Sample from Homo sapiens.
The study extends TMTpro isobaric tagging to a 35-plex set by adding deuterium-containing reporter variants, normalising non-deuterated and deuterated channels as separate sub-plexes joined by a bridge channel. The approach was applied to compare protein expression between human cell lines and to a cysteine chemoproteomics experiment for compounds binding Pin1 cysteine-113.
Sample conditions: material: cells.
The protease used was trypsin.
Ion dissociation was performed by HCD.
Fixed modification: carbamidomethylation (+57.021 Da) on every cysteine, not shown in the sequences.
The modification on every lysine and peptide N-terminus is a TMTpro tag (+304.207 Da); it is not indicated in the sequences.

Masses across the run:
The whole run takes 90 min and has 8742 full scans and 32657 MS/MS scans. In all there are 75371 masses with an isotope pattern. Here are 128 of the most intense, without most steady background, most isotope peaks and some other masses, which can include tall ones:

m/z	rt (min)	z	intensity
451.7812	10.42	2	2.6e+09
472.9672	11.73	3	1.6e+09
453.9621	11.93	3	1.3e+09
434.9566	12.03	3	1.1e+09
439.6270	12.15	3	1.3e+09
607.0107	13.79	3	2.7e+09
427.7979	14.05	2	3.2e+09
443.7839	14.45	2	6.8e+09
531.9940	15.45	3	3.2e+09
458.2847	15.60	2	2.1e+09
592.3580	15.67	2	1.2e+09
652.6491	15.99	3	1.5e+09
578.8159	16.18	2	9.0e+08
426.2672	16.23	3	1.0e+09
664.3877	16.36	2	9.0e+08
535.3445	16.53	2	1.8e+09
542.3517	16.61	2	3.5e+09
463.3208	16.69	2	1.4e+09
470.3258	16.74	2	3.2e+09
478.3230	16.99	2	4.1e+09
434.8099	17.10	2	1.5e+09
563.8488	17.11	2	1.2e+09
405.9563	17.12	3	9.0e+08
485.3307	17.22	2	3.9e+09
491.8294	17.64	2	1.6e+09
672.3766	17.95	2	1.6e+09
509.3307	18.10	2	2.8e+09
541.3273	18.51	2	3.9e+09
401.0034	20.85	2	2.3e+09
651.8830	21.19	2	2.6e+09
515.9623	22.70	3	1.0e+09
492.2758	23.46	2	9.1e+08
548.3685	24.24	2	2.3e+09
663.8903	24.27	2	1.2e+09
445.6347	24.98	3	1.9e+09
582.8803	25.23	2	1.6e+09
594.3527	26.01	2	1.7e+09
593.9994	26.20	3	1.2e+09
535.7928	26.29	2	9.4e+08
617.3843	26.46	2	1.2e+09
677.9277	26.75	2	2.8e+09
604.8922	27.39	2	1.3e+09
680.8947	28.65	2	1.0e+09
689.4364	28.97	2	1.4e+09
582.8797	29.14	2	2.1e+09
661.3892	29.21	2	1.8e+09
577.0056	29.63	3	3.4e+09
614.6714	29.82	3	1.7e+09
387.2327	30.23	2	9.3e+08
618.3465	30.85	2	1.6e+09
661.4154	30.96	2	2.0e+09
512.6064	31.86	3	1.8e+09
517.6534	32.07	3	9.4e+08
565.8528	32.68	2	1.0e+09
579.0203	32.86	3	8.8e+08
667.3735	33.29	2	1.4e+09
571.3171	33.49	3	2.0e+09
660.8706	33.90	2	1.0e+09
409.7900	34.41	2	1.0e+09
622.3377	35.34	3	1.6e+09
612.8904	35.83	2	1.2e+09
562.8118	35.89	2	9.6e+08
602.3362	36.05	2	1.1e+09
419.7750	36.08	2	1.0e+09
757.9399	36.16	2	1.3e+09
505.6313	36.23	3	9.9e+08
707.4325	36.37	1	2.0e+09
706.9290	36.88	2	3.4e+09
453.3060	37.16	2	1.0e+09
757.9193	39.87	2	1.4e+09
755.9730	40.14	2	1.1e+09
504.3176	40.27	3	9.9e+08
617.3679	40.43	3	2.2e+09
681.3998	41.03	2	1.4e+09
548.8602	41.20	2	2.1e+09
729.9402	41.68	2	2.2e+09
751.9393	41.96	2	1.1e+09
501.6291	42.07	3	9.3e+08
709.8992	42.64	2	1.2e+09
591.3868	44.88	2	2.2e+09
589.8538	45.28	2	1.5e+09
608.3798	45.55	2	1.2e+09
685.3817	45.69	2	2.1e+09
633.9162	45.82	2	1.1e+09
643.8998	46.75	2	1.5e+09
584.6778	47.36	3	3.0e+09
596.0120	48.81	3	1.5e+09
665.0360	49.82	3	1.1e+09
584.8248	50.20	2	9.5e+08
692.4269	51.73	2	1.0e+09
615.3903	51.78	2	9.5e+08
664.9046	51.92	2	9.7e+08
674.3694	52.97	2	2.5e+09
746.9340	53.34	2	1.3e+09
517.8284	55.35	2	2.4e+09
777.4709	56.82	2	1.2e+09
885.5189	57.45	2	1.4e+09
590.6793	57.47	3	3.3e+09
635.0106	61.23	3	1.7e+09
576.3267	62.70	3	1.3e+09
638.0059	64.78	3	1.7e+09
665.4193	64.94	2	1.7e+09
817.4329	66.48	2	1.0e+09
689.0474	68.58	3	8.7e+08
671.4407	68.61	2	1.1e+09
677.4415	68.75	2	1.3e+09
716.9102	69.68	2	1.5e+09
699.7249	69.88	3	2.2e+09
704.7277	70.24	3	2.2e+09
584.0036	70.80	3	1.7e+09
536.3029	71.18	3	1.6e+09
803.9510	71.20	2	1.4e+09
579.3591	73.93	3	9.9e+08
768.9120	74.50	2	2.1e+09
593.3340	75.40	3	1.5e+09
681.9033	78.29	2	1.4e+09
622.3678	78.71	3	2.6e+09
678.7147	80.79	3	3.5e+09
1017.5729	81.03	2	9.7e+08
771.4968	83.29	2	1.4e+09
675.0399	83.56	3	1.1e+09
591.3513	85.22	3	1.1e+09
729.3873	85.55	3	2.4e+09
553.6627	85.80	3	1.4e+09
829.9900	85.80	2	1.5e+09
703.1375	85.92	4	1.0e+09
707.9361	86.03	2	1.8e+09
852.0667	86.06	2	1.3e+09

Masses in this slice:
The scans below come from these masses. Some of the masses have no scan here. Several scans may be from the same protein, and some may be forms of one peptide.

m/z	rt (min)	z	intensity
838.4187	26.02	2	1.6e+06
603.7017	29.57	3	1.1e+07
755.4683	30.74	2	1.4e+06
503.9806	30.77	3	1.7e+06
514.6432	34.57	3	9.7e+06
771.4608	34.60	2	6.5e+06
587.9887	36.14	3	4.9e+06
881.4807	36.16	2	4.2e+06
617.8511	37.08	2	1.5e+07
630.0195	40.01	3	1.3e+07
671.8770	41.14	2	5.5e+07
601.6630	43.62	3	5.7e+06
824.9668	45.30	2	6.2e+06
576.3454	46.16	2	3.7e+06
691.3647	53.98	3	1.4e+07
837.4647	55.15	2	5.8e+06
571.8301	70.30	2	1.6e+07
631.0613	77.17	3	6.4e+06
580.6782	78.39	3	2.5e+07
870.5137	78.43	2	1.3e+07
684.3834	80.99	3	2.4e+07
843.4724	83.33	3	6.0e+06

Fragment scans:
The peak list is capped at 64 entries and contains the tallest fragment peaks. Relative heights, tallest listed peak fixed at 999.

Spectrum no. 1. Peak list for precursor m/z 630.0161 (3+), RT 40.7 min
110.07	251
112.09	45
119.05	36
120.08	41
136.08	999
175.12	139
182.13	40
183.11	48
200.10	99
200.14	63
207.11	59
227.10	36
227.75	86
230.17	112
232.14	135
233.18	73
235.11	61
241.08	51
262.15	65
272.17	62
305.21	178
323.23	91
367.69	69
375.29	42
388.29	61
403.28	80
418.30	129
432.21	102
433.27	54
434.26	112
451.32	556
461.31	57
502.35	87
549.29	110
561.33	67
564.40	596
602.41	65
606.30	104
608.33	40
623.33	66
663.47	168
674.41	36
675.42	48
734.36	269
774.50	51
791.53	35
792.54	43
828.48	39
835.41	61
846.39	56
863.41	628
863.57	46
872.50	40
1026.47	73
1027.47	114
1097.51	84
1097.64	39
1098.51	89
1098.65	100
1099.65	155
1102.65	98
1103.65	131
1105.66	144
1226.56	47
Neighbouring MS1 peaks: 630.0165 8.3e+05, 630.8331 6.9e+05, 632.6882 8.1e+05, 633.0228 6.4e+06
Peak assignments: 136.08 [imm. Y], 200.10 [int AQ], 207.11 [int YA-CO], 235.11 [int YA], 305.21 [tag ion], 434.26 [b1], 451.32 [y1], 549.29 [b2], 564.40 [y2], 606.30 [b3], 663.47 [y3], 734.36 [b4], 774.50 [y4-NH3], 791.53 [y4], 835.41 [a5], 863.41 [b5], 1026.47 [b6], 1097.51 [b7], 1098.51 [b7 M+1]
Best candidate: EDGQEYAQVIK
Confidence: very strong, 99%
Protein: Eukaryotic translation initiation factor 1A, Y-chromosomal (EIF1AY, O14602) (or a close relative)

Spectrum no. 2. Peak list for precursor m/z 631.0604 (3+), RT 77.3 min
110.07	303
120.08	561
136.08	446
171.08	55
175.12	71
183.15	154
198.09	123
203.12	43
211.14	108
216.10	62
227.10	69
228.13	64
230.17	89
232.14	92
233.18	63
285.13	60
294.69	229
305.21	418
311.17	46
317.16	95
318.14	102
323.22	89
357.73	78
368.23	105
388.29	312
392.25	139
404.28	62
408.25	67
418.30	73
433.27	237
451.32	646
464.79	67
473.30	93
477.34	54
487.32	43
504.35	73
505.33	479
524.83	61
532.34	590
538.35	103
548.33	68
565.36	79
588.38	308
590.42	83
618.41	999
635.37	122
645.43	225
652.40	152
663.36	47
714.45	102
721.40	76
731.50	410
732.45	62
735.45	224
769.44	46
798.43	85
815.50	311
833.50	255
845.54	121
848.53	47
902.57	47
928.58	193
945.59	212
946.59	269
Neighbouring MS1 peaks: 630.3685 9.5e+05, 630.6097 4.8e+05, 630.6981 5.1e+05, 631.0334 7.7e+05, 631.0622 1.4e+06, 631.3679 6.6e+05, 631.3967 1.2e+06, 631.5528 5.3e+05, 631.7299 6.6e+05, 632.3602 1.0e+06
Peak assignments: 110.07 [imm. H], 120.08 [imm. F], 183.15 [int LP-CO], 211.14 [int LP], 285.13 [int FH], 294.69 [y2++], 305.21 [tag ion], 368.23 [y3++], 433.27 [b1], 451.32 [y1], 473.30 [y5++], 504.35 [a2], 532.34 [b2], 588.38 [y2], 645.43 [b3], 714.45 [b4-H2O], 732.45 [b4], 735.45 [y3], 815.50 [b5-H2O], 833.50 [b5], 848.53 [y4], 928.58 [b6-H2O], 945.59 [y5], 946.59 [b6]
Best candidate: QVISTLPIFHK
Confidence: very strong, 99%
Protein: Type II inositol 1,4,5-trisphosphate 5-phosphatase (INPP5B, P32019)

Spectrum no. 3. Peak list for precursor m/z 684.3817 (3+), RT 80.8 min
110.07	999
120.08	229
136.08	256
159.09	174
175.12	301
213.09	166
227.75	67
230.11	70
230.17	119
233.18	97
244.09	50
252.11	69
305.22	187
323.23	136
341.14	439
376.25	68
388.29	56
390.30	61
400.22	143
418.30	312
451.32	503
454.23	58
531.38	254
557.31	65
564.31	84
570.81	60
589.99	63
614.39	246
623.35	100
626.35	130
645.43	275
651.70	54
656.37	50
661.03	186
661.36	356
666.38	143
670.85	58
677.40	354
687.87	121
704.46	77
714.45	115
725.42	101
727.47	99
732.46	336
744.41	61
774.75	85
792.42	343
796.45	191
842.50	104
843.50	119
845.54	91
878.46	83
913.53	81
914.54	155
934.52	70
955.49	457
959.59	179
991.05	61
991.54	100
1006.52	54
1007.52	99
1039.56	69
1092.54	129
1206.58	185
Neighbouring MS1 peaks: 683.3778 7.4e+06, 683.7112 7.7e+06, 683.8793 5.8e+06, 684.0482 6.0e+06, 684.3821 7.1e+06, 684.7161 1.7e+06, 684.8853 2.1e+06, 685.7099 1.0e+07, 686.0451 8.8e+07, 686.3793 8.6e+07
Peak assignments: 110.07 [imm. H], 120.08 [imm. F], 136.08 [imm. Y], 175.12 [y1], 252.11 [int NH], 305.22 [tag ion], 390.30 [a1], 400.22 [y3-NH3], 418.30 [b1], 531.38 [b2], 564.31 [y4], 645.43 [b3], 677.40 [y5], 687.87 [b9++], 704.46 [a4], 714.45 [b4-H2O], 732.46 [b4], 744.41 [b10++], 792.42 [y6], 845.54 [b5], 955.49 [y7], 959.59 [b6], 1092.54 [y8], 1206.58 [y9]
Best candidate: LINSINHYDLFIER
Confidence: very strong, 99%
Protein: Cytosolic 5'-nucleotidase 1A (NT5C1A, Q9BXI3)

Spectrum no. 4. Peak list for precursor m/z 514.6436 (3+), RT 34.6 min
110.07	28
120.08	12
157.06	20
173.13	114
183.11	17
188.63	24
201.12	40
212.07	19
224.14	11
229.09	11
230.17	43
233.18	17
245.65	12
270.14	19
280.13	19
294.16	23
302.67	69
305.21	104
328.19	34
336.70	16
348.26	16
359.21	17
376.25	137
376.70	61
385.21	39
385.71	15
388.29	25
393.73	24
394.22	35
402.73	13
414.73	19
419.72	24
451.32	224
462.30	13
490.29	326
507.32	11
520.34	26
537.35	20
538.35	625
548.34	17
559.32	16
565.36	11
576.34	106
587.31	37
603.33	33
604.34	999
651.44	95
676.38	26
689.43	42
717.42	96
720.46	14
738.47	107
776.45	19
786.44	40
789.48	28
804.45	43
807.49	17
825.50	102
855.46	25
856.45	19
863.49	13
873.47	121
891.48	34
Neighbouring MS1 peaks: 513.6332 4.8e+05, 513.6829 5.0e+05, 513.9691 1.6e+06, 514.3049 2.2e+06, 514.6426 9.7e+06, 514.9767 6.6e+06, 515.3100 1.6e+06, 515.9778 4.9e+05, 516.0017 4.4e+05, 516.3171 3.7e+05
Peak assignments: 173.13 [int LS-CO], 183.11 [int LS-H2O], 201.12 [int LS], 229.09 [int NN], 305.21 [tag ion], 348.26 [a1], 376.25 [b1], 451.32 [y1], 462.30 [a2], 490.29 [b2], 520.34 [y2-H2O], 538.35 [y2], 576.34 [a3], 587.31 [b3-NH3], 604.34 [b3], 651.44 [y3], 689.43 [a4], 717.42 [b4], 720.46 [y4-H2O], 738.47 [y4], 776.45 [a5], 786.44 [b5-H2O], 804.45 [b5], 807.49 [y5-H2O], 825.50 [y5], 863.49 [a6], 873.47 [b6-H2O], 891.48 [b6]
Best candidate: ANNLSSLSK
Confidence: very strong, 99%
Protein: Vesicle-trafficking protein SEC22b (SEC22B, O75396)

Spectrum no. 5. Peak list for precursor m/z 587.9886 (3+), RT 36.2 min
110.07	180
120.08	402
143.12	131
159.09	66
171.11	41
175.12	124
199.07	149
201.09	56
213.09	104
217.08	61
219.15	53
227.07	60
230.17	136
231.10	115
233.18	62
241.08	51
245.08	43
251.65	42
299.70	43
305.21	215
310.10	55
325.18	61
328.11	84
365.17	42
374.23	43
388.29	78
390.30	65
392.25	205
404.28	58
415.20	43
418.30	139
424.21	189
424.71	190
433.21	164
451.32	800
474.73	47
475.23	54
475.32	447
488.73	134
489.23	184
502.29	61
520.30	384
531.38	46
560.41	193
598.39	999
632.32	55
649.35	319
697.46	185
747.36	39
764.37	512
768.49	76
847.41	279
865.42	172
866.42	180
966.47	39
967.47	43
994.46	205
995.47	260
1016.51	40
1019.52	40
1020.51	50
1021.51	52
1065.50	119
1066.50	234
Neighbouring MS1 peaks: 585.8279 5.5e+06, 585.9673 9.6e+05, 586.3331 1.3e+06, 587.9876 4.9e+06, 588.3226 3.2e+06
Peak assignments: 120.08 [imm. F], 143.12 [int AV-CO], 171.11 [int AV], 199.07 [int DT-H2O], 201.09 [int EA], 213.09 [int TE-H2O], 217.08 [int DT], 227.07 [int ED-H2O], 231.10 [int TE], 245.08 [int ED], 299.70 [y2++], 305.21 [tag ion], 392.25 [b1], 451.32 [y1], 502.29 [b2-H2O], 520.30 [b2], 598.39 [y2], 632.32 [b3-NH3], 649.35 [b3], 697.46 [y3], 764.37 [b4], 768.49 [y4], 847.41 [b5-H2O], 865.42 [b5], 866.42 [b5 M+1], 966.47 [a6], 967.47 [a6 M+1], 994.46 [b6], 1065.50 [b7]
Best candidate: SQEDTEAVFK
Confidence: very strong, 99%
Protein: U3 small nucleolar RNA-associated protein 6 homolog (UTP6, Q9NYH9)

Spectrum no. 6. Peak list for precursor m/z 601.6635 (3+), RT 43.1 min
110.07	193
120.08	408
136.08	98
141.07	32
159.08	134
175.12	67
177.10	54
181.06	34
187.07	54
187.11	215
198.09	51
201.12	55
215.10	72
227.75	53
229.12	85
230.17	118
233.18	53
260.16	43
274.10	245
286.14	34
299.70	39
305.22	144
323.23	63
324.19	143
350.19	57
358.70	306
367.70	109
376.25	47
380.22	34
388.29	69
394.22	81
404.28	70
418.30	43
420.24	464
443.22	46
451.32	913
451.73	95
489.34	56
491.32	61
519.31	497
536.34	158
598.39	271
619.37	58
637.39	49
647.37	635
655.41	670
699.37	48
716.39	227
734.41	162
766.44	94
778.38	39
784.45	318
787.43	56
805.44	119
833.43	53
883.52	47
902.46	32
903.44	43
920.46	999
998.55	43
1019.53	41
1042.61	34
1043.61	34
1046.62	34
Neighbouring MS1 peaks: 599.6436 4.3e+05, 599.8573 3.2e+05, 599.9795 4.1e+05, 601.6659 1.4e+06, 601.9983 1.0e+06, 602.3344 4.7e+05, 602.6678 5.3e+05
Peak assignments: 120.08 [imm. F], 141.07 [int SA-H2O], 159.08 [int SA], 187.07 [int AD], 187.11 [int DV-CO], 201.12 [int VE-CO], 215.10 [int DV], 229.12 [int VE], 274.10 [int SAD], 286.14 [int ADV], 299.70 [y2++], 305.22 [tag ion], 420.24 [b1], 451.32 [y1], 491.32 [a2], 519.31 [b2], 598.39 [y2], 619.37 [a3], 647.37 [b3], 655.41 [y3], 716.39 [b4-H2O], 734.41 [b4], 766.44 [y4-H2O], 784.45 [y4], 787.43 [b5-H2O], 805.44 [b5], 883.52 [y5], 902.46 [b6-H2O], 903.44 [b6-NH3], 920.46 [b6], 998.55 [y6], 1019.53 [b7]
Best candidate: DVQSADVEGFK
Confidence: very strong, 99%
Protein: Tubulin delta chain (TUBD1, Q9UJT1)

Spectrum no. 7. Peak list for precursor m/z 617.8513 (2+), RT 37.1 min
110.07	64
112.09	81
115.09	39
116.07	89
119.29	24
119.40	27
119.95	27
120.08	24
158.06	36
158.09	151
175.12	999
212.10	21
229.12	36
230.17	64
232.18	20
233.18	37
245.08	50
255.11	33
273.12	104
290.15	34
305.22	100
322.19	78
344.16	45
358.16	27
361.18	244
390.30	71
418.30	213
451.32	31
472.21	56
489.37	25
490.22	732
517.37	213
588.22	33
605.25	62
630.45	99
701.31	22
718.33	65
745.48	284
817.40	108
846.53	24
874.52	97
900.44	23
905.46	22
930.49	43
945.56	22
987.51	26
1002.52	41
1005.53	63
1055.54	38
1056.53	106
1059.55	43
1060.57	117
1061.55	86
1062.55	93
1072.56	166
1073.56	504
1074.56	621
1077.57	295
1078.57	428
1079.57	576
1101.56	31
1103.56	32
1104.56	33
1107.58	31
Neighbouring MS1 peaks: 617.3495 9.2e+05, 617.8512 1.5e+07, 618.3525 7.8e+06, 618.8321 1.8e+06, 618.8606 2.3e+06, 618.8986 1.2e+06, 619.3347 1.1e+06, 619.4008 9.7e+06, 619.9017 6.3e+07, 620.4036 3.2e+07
Peak assignments: 112.09 [imm. R-NH3], 158.09 [y1-NH3], 175.12 [y1], 229.12 [int LD], 245.08 [int DE], 273.12 [y2-NH3], 290.15 [y2], 305.22 [tag ion], 344.16 [y3-NH3], 358.16 [int LDE], 361.18 [y3], 390.30 [a1], 418.30 [b1], 472.21 [y4-H2O], 489.37 [a2], 490.22 [y4], 517.37 [b2], 588.22 [y5-NH3], 605.25 [y5], 630.45 [b3], 701.31 [y6-NH3], 718.33 [y6], 745.48 [b4], 817.40 [y7], 874.52 [b5], 945.56 [b6]
Best candidate: LVLDEADR
Confidence: moderate, 65%
Not ruled out: LVIDEADR, very weak, 30%
Mass alone cannot separate the I and L versions.
Protein: Probable ATP-dependent RNA helicase DDX5 (DDX5, P17844) (or a close relative)

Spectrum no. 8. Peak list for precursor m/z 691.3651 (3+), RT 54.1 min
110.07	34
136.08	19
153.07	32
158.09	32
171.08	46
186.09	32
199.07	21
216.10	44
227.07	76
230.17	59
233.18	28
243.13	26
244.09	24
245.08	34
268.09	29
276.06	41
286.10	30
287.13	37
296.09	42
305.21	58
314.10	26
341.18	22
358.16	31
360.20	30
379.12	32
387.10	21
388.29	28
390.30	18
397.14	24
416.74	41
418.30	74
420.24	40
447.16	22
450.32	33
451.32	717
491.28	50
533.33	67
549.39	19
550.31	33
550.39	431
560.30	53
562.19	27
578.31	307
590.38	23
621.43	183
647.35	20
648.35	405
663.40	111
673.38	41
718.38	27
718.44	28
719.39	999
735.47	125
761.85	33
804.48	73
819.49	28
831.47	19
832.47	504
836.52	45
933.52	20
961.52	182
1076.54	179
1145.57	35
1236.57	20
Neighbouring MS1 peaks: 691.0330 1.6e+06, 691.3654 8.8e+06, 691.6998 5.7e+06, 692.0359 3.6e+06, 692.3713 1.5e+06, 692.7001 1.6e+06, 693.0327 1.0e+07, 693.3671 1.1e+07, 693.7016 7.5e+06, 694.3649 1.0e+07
Peak assignments: 158.09 [int NA-CO], 186.09 [int NA], 216.10 [int TN], 227.07 [int ED-H2O], 243.13 [int IE], 245.08 [int ED], 276.06 [int DC], 287.13 [int TNA], 305.21 [tag ion], 358.16 [int IED], 390.30 [a1], 418.30 [b1], 447.16 [int CTNA], 451.32 [y1], 533.33 [b2], 550.39 [y2], 621.43 [y3], 648.35 [b3], 718.44 [y4-NH3], 719.39 [b4], 735.47 [y4], 804.48 [a5], 819.49 [y5-NH3], 832.47 [b5], 836.52 [y5], 933.52 [a6], 961.52 [b6], 1076.54 [b7], 1236.57 [b8]
Best candidate: LDDAIEDCTNAVK
Confidence: very strong, 99%
Protein: DnaJ homolog subfamily C member 7 (DNAJC7, Q99615)

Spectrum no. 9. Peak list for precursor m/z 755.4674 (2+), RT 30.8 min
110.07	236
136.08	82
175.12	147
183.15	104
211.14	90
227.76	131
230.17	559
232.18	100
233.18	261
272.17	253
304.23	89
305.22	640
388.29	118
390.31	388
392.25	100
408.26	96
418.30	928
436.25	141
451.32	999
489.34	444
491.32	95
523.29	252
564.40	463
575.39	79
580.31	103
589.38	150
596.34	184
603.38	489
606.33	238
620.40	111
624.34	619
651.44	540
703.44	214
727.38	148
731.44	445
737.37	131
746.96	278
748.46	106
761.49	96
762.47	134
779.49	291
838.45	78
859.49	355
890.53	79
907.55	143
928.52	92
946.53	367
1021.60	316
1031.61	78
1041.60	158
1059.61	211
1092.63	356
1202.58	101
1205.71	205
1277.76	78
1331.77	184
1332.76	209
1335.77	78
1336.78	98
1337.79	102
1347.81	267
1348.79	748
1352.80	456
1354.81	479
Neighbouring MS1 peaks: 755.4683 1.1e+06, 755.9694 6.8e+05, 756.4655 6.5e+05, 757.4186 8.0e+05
Peak assignments: 305.22 [tag ion], 390.31 [a1], 418.30 [b1], 451.32 [y1], 489.34 [b2], 564.40 [y2], 575.39 [a3], 603.38 [b3], 651.44 [y3], 703.44 [a4], 731.44 [b4], 746.96 [prec-NH3++], 761.49 [y4-H2O], 762.47 [y4-NH3], 779.49 [y4], 859.49 [b5], 890.53 [y5-NH3], 907.55 [y5], 928.52 [b6-H2O], 946.53 [b6], 1021.60 [y6], 1031.61 [a7], 1041.60 [b7-H2O], 1059.61 [b7], 1092.63 [y7]
Best candidate: LANQQSLK
Confidence: very strong, 99%
Protein: Rho GTPase-activating protein 11A (ARHGAP11A, Q6P4F7)

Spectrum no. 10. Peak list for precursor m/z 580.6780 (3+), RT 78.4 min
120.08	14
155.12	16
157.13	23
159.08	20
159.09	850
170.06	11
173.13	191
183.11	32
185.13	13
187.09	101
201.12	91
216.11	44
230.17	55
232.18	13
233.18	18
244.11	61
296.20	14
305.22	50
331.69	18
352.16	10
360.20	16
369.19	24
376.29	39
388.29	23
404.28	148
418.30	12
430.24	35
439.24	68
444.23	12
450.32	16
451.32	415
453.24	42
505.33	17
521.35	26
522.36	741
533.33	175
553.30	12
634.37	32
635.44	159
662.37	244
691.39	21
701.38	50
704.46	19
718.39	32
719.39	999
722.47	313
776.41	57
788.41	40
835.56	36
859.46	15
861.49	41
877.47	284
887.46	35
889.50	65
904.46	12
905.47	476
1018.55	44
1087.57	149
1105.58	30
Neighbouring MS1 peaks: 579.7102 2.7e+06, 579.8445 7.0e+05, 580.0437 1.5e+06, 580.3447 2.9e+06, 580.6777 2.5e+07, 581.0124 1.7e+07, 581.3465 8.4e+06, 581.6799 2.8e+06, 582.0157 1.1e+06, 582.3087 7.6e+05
Peak assignments: 157.13 [int LA-CO], 159.09 [imm. W], 173.13 [int LS-CO], 183.11 [int LS-H2O], 185.13 [int LA], 201.12 [int LS], 216.11 [int GW-CO], 244.11 [int GW], 305.22 [tag ion], 376.29 [a1], 404.28 [b1], 451.32 [y1], 505.33 [a2], 522.36 [y2], 533.33 [b2], 634.37 [a3], 635.44 [y3], 662.37 [b3], 691.39 [a4], 701.38 [b4-H2O], 704.46 [y4-H2O], 719.39 [b4], 722.47 [y4], 835.56 [y5], 877.47 [a5], 887.46 [b5-H2O], 905.47 [b5], 1018.55 [b6], 1087.57 [b7-H2O], 1105.58 [b7]
Best candidate: VEEGWLSLAK
Confidence: very strong, 99%
Protein: Vacuolar ATPase assembly protein VMA22 (VMA22, Q96NT0)

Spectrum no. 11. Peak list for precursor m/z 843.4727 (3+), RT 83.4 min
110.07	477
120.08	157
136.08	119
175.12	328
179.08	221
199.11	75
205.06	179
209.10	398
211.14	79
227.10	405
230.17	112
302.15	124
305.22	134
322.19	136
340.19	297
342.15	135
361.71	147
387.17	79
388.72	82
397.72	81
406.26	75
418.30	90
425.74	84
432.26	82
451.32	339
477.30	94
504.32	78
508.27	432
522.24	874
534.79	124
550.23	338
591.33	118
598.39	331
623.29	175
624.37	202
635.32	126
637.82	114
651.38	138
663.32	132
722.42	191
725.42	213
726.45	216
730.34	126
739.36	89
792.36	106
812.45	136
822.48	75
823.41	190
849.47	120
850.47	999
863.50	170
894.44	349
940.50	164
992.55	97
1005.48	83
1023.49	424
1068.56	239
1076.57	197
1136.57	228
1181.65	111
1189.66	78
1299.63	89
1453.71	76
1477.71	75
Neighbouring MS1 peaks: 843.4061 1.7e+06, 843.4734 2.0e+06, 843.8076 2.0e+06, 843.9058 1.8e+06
Peak assignments: 110.07 [imm. H], 120.08 [imm. F], 305.22 [tag ion], 406.26 [b1], 432.26 [y4++], 451.32 [y1], 477.30 [b2], 598.39 [y2], 624.37 [b3], 725.42 [b4], 726.45 [y3], 812.45 [b5], 850.47 [y11-NH3++], 863.50 [y4], 940.50 [b6], 992.55 [y5], 1068.56 [b7], 1181.65 [b8]
Best candidate: TAFTSQQLLELEHQFK
Confidence: very strong, 99%
Protein: Motor neuron and pancreas homeobox protein 1 (MNX1, P50219)

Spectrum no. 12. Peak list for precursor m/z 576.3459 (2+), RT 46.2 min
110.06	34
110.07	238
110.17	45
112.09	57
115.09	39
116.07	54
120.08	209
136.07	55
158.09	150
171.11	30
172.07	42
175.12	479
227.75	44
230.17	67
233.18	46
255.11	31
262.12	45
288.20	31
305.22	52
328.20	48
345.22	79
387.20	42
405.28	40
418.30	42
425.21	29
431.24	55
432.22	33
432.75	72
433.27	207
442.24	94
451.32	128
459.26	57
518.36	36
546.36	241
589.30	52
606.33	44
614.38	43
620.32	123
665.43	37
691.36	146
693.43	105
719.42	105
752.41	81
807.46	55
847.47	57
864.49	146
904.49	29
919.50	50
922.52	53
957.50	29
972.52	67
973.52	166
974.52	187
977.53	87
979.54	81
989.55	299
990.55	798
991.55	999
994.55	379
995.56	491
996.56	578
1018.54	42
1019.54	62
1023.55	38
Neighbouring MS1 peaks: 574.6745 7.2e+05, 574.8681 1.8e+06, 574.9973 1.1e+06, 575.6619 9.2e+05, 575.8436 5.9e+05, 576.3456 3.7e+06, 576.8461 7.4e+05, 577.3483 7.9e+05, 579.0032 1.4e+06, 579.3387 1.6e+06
Peak assignments: 112.09 [imm. R-NH3], 120.08 [imm. F], 158.09 [y1-NH3], 175.12 [y1], 288.20 [y2], 305.22 [tag ion], 328.20 [y3-NH3], 345.22 [y3], 405.28 [a1], 432.22 [int LFNG], 433.27 [b1], 442.24 [y4-NH3], 459.26 [y4], 518.36 [a2], 546.36 [b2], 589.30 [y5-NH3], 606.33 [y5], 665.43 [a3], 693.43 [b3], 719.42 [y6], 807.46 [b4], 847.47 [b5-NH3], 864.49 [b5]
Best candidate: QLFNGLR
Confidence: very strong, 99%
Protein: Protein SCAI (SCAI, Q8N9R8)

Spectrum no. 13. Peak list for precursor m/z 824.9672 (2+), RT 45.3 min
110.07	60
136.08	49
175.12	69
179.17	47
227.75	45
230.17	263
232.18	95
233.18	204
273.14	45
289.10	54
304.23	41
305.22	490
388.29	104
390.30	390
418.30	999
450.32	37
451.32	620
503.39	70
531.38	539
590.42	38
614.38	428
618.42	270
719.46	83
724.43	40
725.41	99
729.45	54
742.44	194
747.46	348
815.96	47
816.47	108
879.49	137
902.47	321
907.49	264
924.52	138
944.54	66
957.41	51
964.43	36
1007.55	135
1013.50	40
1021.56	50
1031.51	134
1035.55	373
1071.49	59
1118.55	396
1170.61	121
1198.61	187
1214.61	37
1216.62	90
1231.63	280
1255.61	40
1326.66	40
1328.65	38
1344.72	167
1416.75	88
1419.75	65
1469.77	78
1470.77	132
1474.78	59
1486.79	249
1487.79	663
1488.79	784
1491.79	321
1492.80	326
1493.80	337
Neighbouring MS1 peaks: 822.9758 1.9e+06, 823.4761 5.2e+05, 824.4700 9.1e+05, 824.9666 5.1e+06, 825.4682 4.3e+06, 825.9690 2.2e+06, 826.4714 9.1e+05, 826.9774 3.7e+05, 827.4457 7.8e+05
Peak assignments: 136.08 [imm. Y], 289.10 [int CQ], 305.22 [tag ion], 390.30 [a1], 418.30 [b1], 451.32 [y1], 503.39 [a2], 531.38 [b2], 590.42 [a3], 614.38 [y2], 618.42 [b3], 719.46 [a4], 724.43 [y3-H2O], 725.41 [y3-NH3], 729.45 [b4-H2O], 742.44 [y3], 747.46 [b4], 815.96 [prec-H2O++], 879.49 [a5], 902.47 [y4], 907.49 [b5], 1007.55 [a6], 1013.50 [y5-H2O], 1031.51 [y5], 1035.55 [b6], 1118.55 [y6], 1170.61 [a7], 1198.61 [b7], 1214.61 [y7-NH3], 1231.63 [y7]
Best candidate: LLSECQYK
Confidence: very strong, 99%
Protein: U3 small nucleolar RNA-associated protein 6 homolog (UTP6, Q9NYH9)

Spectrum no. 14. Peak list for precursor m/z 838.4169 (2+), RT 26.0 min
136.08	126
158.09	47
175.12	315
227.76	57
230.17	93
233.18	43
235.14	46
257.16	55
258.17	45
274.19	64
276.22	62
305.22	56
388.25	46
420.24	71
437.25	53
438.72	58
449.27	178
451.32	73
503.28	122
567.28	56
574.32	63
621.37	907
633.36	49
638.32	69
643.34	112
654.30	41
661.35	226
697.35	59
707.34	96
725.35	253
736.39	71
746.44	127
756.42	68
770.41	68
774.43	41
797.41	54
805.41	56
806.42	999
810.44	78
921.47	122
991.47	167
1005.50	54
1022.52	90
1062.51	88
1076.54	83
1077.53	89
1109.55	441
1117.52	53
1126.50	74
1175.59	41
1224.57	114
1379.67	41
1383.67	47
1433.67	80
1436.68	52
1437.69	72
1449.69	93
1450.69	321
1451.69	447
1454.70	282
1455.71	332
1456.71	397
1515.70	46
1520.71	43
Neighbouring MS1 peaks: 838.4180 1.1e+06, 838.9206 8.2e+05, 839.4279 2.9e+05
Peak assignments: 136.08 [imm. Y], 158.09 [y1-NH3], 175.12 [y1], 257.16 [y2-NH3], 274.19 [y2], 305.22 [tag ion], 437.25 [y3], 503.28 [b2-CH4SO], 567.28 [b2], 621.37 [y5], 654.30 [b3], 736.39 [y6], 806.42 [prec-CH4SO++], 921.47 [y8], 991.47 [b7-CH4SO], 1005.50 [y9-NH3], 1022.52 [y9], 1062.51 [b8-CH4SO], 1109.55 [y10], 1126.50 [b8], 1175.59 [b9-CH4SO], 1224.57 [y11]
Best candidate: M[Oxidation]DSTNADALYVR
Confidence: very strong, 99%
Protein: DnaJ homolog subfamily C member 7 (DNAJC7, Q99615)

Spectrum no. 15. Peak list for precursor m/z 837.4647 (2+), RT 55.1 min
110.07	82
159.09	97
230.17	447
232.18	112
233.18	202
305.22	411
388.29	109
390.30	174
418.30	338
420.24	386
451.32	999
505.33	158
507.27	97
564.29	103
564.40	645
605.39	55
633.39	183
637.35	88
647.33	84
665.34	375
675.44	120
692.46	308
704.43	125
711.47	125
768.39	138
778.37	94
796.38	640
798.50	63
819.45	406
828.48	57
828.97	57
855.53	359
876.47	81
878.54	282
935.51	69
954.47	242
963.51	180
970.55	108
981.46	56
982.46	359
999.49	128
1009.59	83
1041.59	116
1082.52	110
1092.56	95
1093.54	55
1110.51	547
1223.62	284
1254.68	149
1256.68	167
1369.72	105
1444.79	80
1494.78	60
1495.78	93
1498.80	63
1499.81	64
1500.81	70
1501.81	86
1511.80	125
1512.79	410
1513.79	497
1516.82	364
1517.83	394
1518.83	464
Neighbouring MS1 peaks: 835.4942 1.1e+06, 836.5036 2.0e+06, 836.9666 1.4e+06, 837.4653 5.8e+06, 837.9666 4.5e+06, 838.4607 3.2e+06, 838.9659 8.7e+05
Peak assignments: 159.09 [imm. W], 305.22 [tag ion], 420.24 [b1], 451.32 [y1], 507.27 [b2], 564.29 [b3], 564.40 [y2], 637.35 [a4], 647.33 [b4-H2O], 665.34 [b4], 675.44 [y3-NH3], 692.46 [y3], 768.39 [a5], 778.37 [b5-H2O], 796.38 [b5], 878.54 [y4], 954.47 [a6], 982.46 [b6], 1009.59 [y5], 1110.51 [b7], 1254.68 [y8]
Best candidate: DSGTMWQLK
Confidence: very strong, 99%
Protein: U3 small nucleolar RNA-associated protein 6 homolog (UTP6, Q9NYH9)

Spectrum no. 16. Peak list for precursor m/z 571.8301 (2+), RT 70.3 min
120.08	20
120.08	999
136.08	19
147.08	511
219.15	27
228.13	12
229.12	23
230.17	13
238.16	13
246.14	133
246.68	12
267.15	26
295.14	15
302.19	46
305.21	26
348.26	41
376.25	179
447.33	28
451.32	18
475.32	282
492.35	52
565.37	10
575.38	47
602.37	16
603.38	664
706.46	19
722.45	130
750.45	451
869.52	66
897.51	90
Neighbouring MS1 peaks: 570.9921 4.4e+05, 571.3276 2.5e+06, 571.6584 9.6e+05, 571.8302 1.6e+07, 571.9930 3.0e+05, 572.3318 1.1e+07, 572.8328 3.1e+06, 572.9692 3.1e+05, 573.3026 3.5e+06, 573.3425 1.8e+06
Peak assignments: 120.08 [imm. F], 147.08 [y1], 228.13 [y2-H2O], 229.12 [y2-NH3], 246.14 [y2], 267.15 [int FF-CO], 295.14 [int FF], 305.21 [tag ion], 348.26 [a1], 376.25 [b1], 447.33 [a2], 475.32 [b2], 575.38 [a3], 603.38 [b3], 722.45 [a4], 750.45 [b4], 869.52 [a5], 897.51 [b5]
Best candidate: AVQFFVQ
Confidence: very strong, 99%
Protein: DnaJ homolog subfamily C member 7 (DNAJC7, Q99615)

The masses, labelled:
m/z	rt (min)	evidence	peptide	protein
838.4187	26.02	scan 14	M[Oxidation]DSTNADALYVR	DNAJC7
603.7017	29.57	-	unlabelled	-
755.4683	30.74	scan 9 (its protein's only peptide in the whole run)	LANQQSLK	ARHGAP11A (rests on one peptide)
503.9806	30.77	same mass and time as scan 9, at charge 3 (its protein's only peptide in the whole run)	LANQQSLK	ARHGAP11A (rests on one peptide)
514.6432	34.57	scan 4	ANNLSSLSK	SEC22B
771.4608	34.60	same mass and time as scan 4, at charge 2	ANNLSSLSK	SEC22B
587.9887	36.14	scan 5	SQEDTEAVFK	UTP6
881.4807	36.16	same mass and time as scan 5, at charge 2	SQEDTEAVFK	UTP6
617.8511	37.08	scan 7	LVLDEADR (I or L uncertain)	DDX5 (or a close relative)
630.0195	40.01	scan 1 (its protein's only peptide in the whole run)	EDGQEYAQVIK	EIF1AY (or a close relative) (rests on one peptide)
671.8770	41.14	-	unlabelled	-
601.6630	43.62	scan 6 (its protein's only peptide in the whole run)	DVQSADVEGFK	TUBD1 (rests on one peptide)
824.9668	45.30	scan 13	LLSECQYK	UTP6
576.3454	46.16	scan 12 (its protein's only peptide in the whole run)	QLFNGLR	SCAI (rests on one peptide)
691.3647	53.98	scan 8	LDDAIEDCTNAVK	DNAJC7
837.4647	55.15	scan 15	DSGTMWQLK	UTP6
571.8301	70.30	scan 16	AVQFFVQ	DNAJC7
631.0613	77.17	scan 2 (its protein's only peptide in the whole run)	QVISTLPIFHK	INPP5B (rests on one peptide)
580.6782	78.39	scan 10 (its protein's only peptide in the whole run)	VEEGWLSLAK	VMA22 (rests on one peptide)
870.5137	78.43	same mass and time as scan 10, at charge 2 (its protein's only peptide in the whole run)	VEEGWLSLAK	VMA22 (rests on one peptide)
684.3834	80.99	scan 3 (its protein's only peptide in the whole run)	LINSINHYDLFIER	NT5C1A (rests on one peptide)
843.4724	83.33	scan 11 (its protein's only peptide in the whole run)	TAFTSQQLLELEHQFK	MNX1 (rests on one peptide)

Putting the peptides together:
- Scans 5, 13 and 15: 3 peptides of U3 small nucleolar RNA-associated protein 6 homolog (UTP6, Q9NYH9). These scans cover residues 366-373, 401-409 and 453-462 of its 597 residues.
- Scans 8, 14 and 16: 3 peptides of DnaJ homolog subfamily C member 7 (DNAJC7, Q99615). These scans cover residues 205-216, 229-235 and 310-322 of its 494 residues.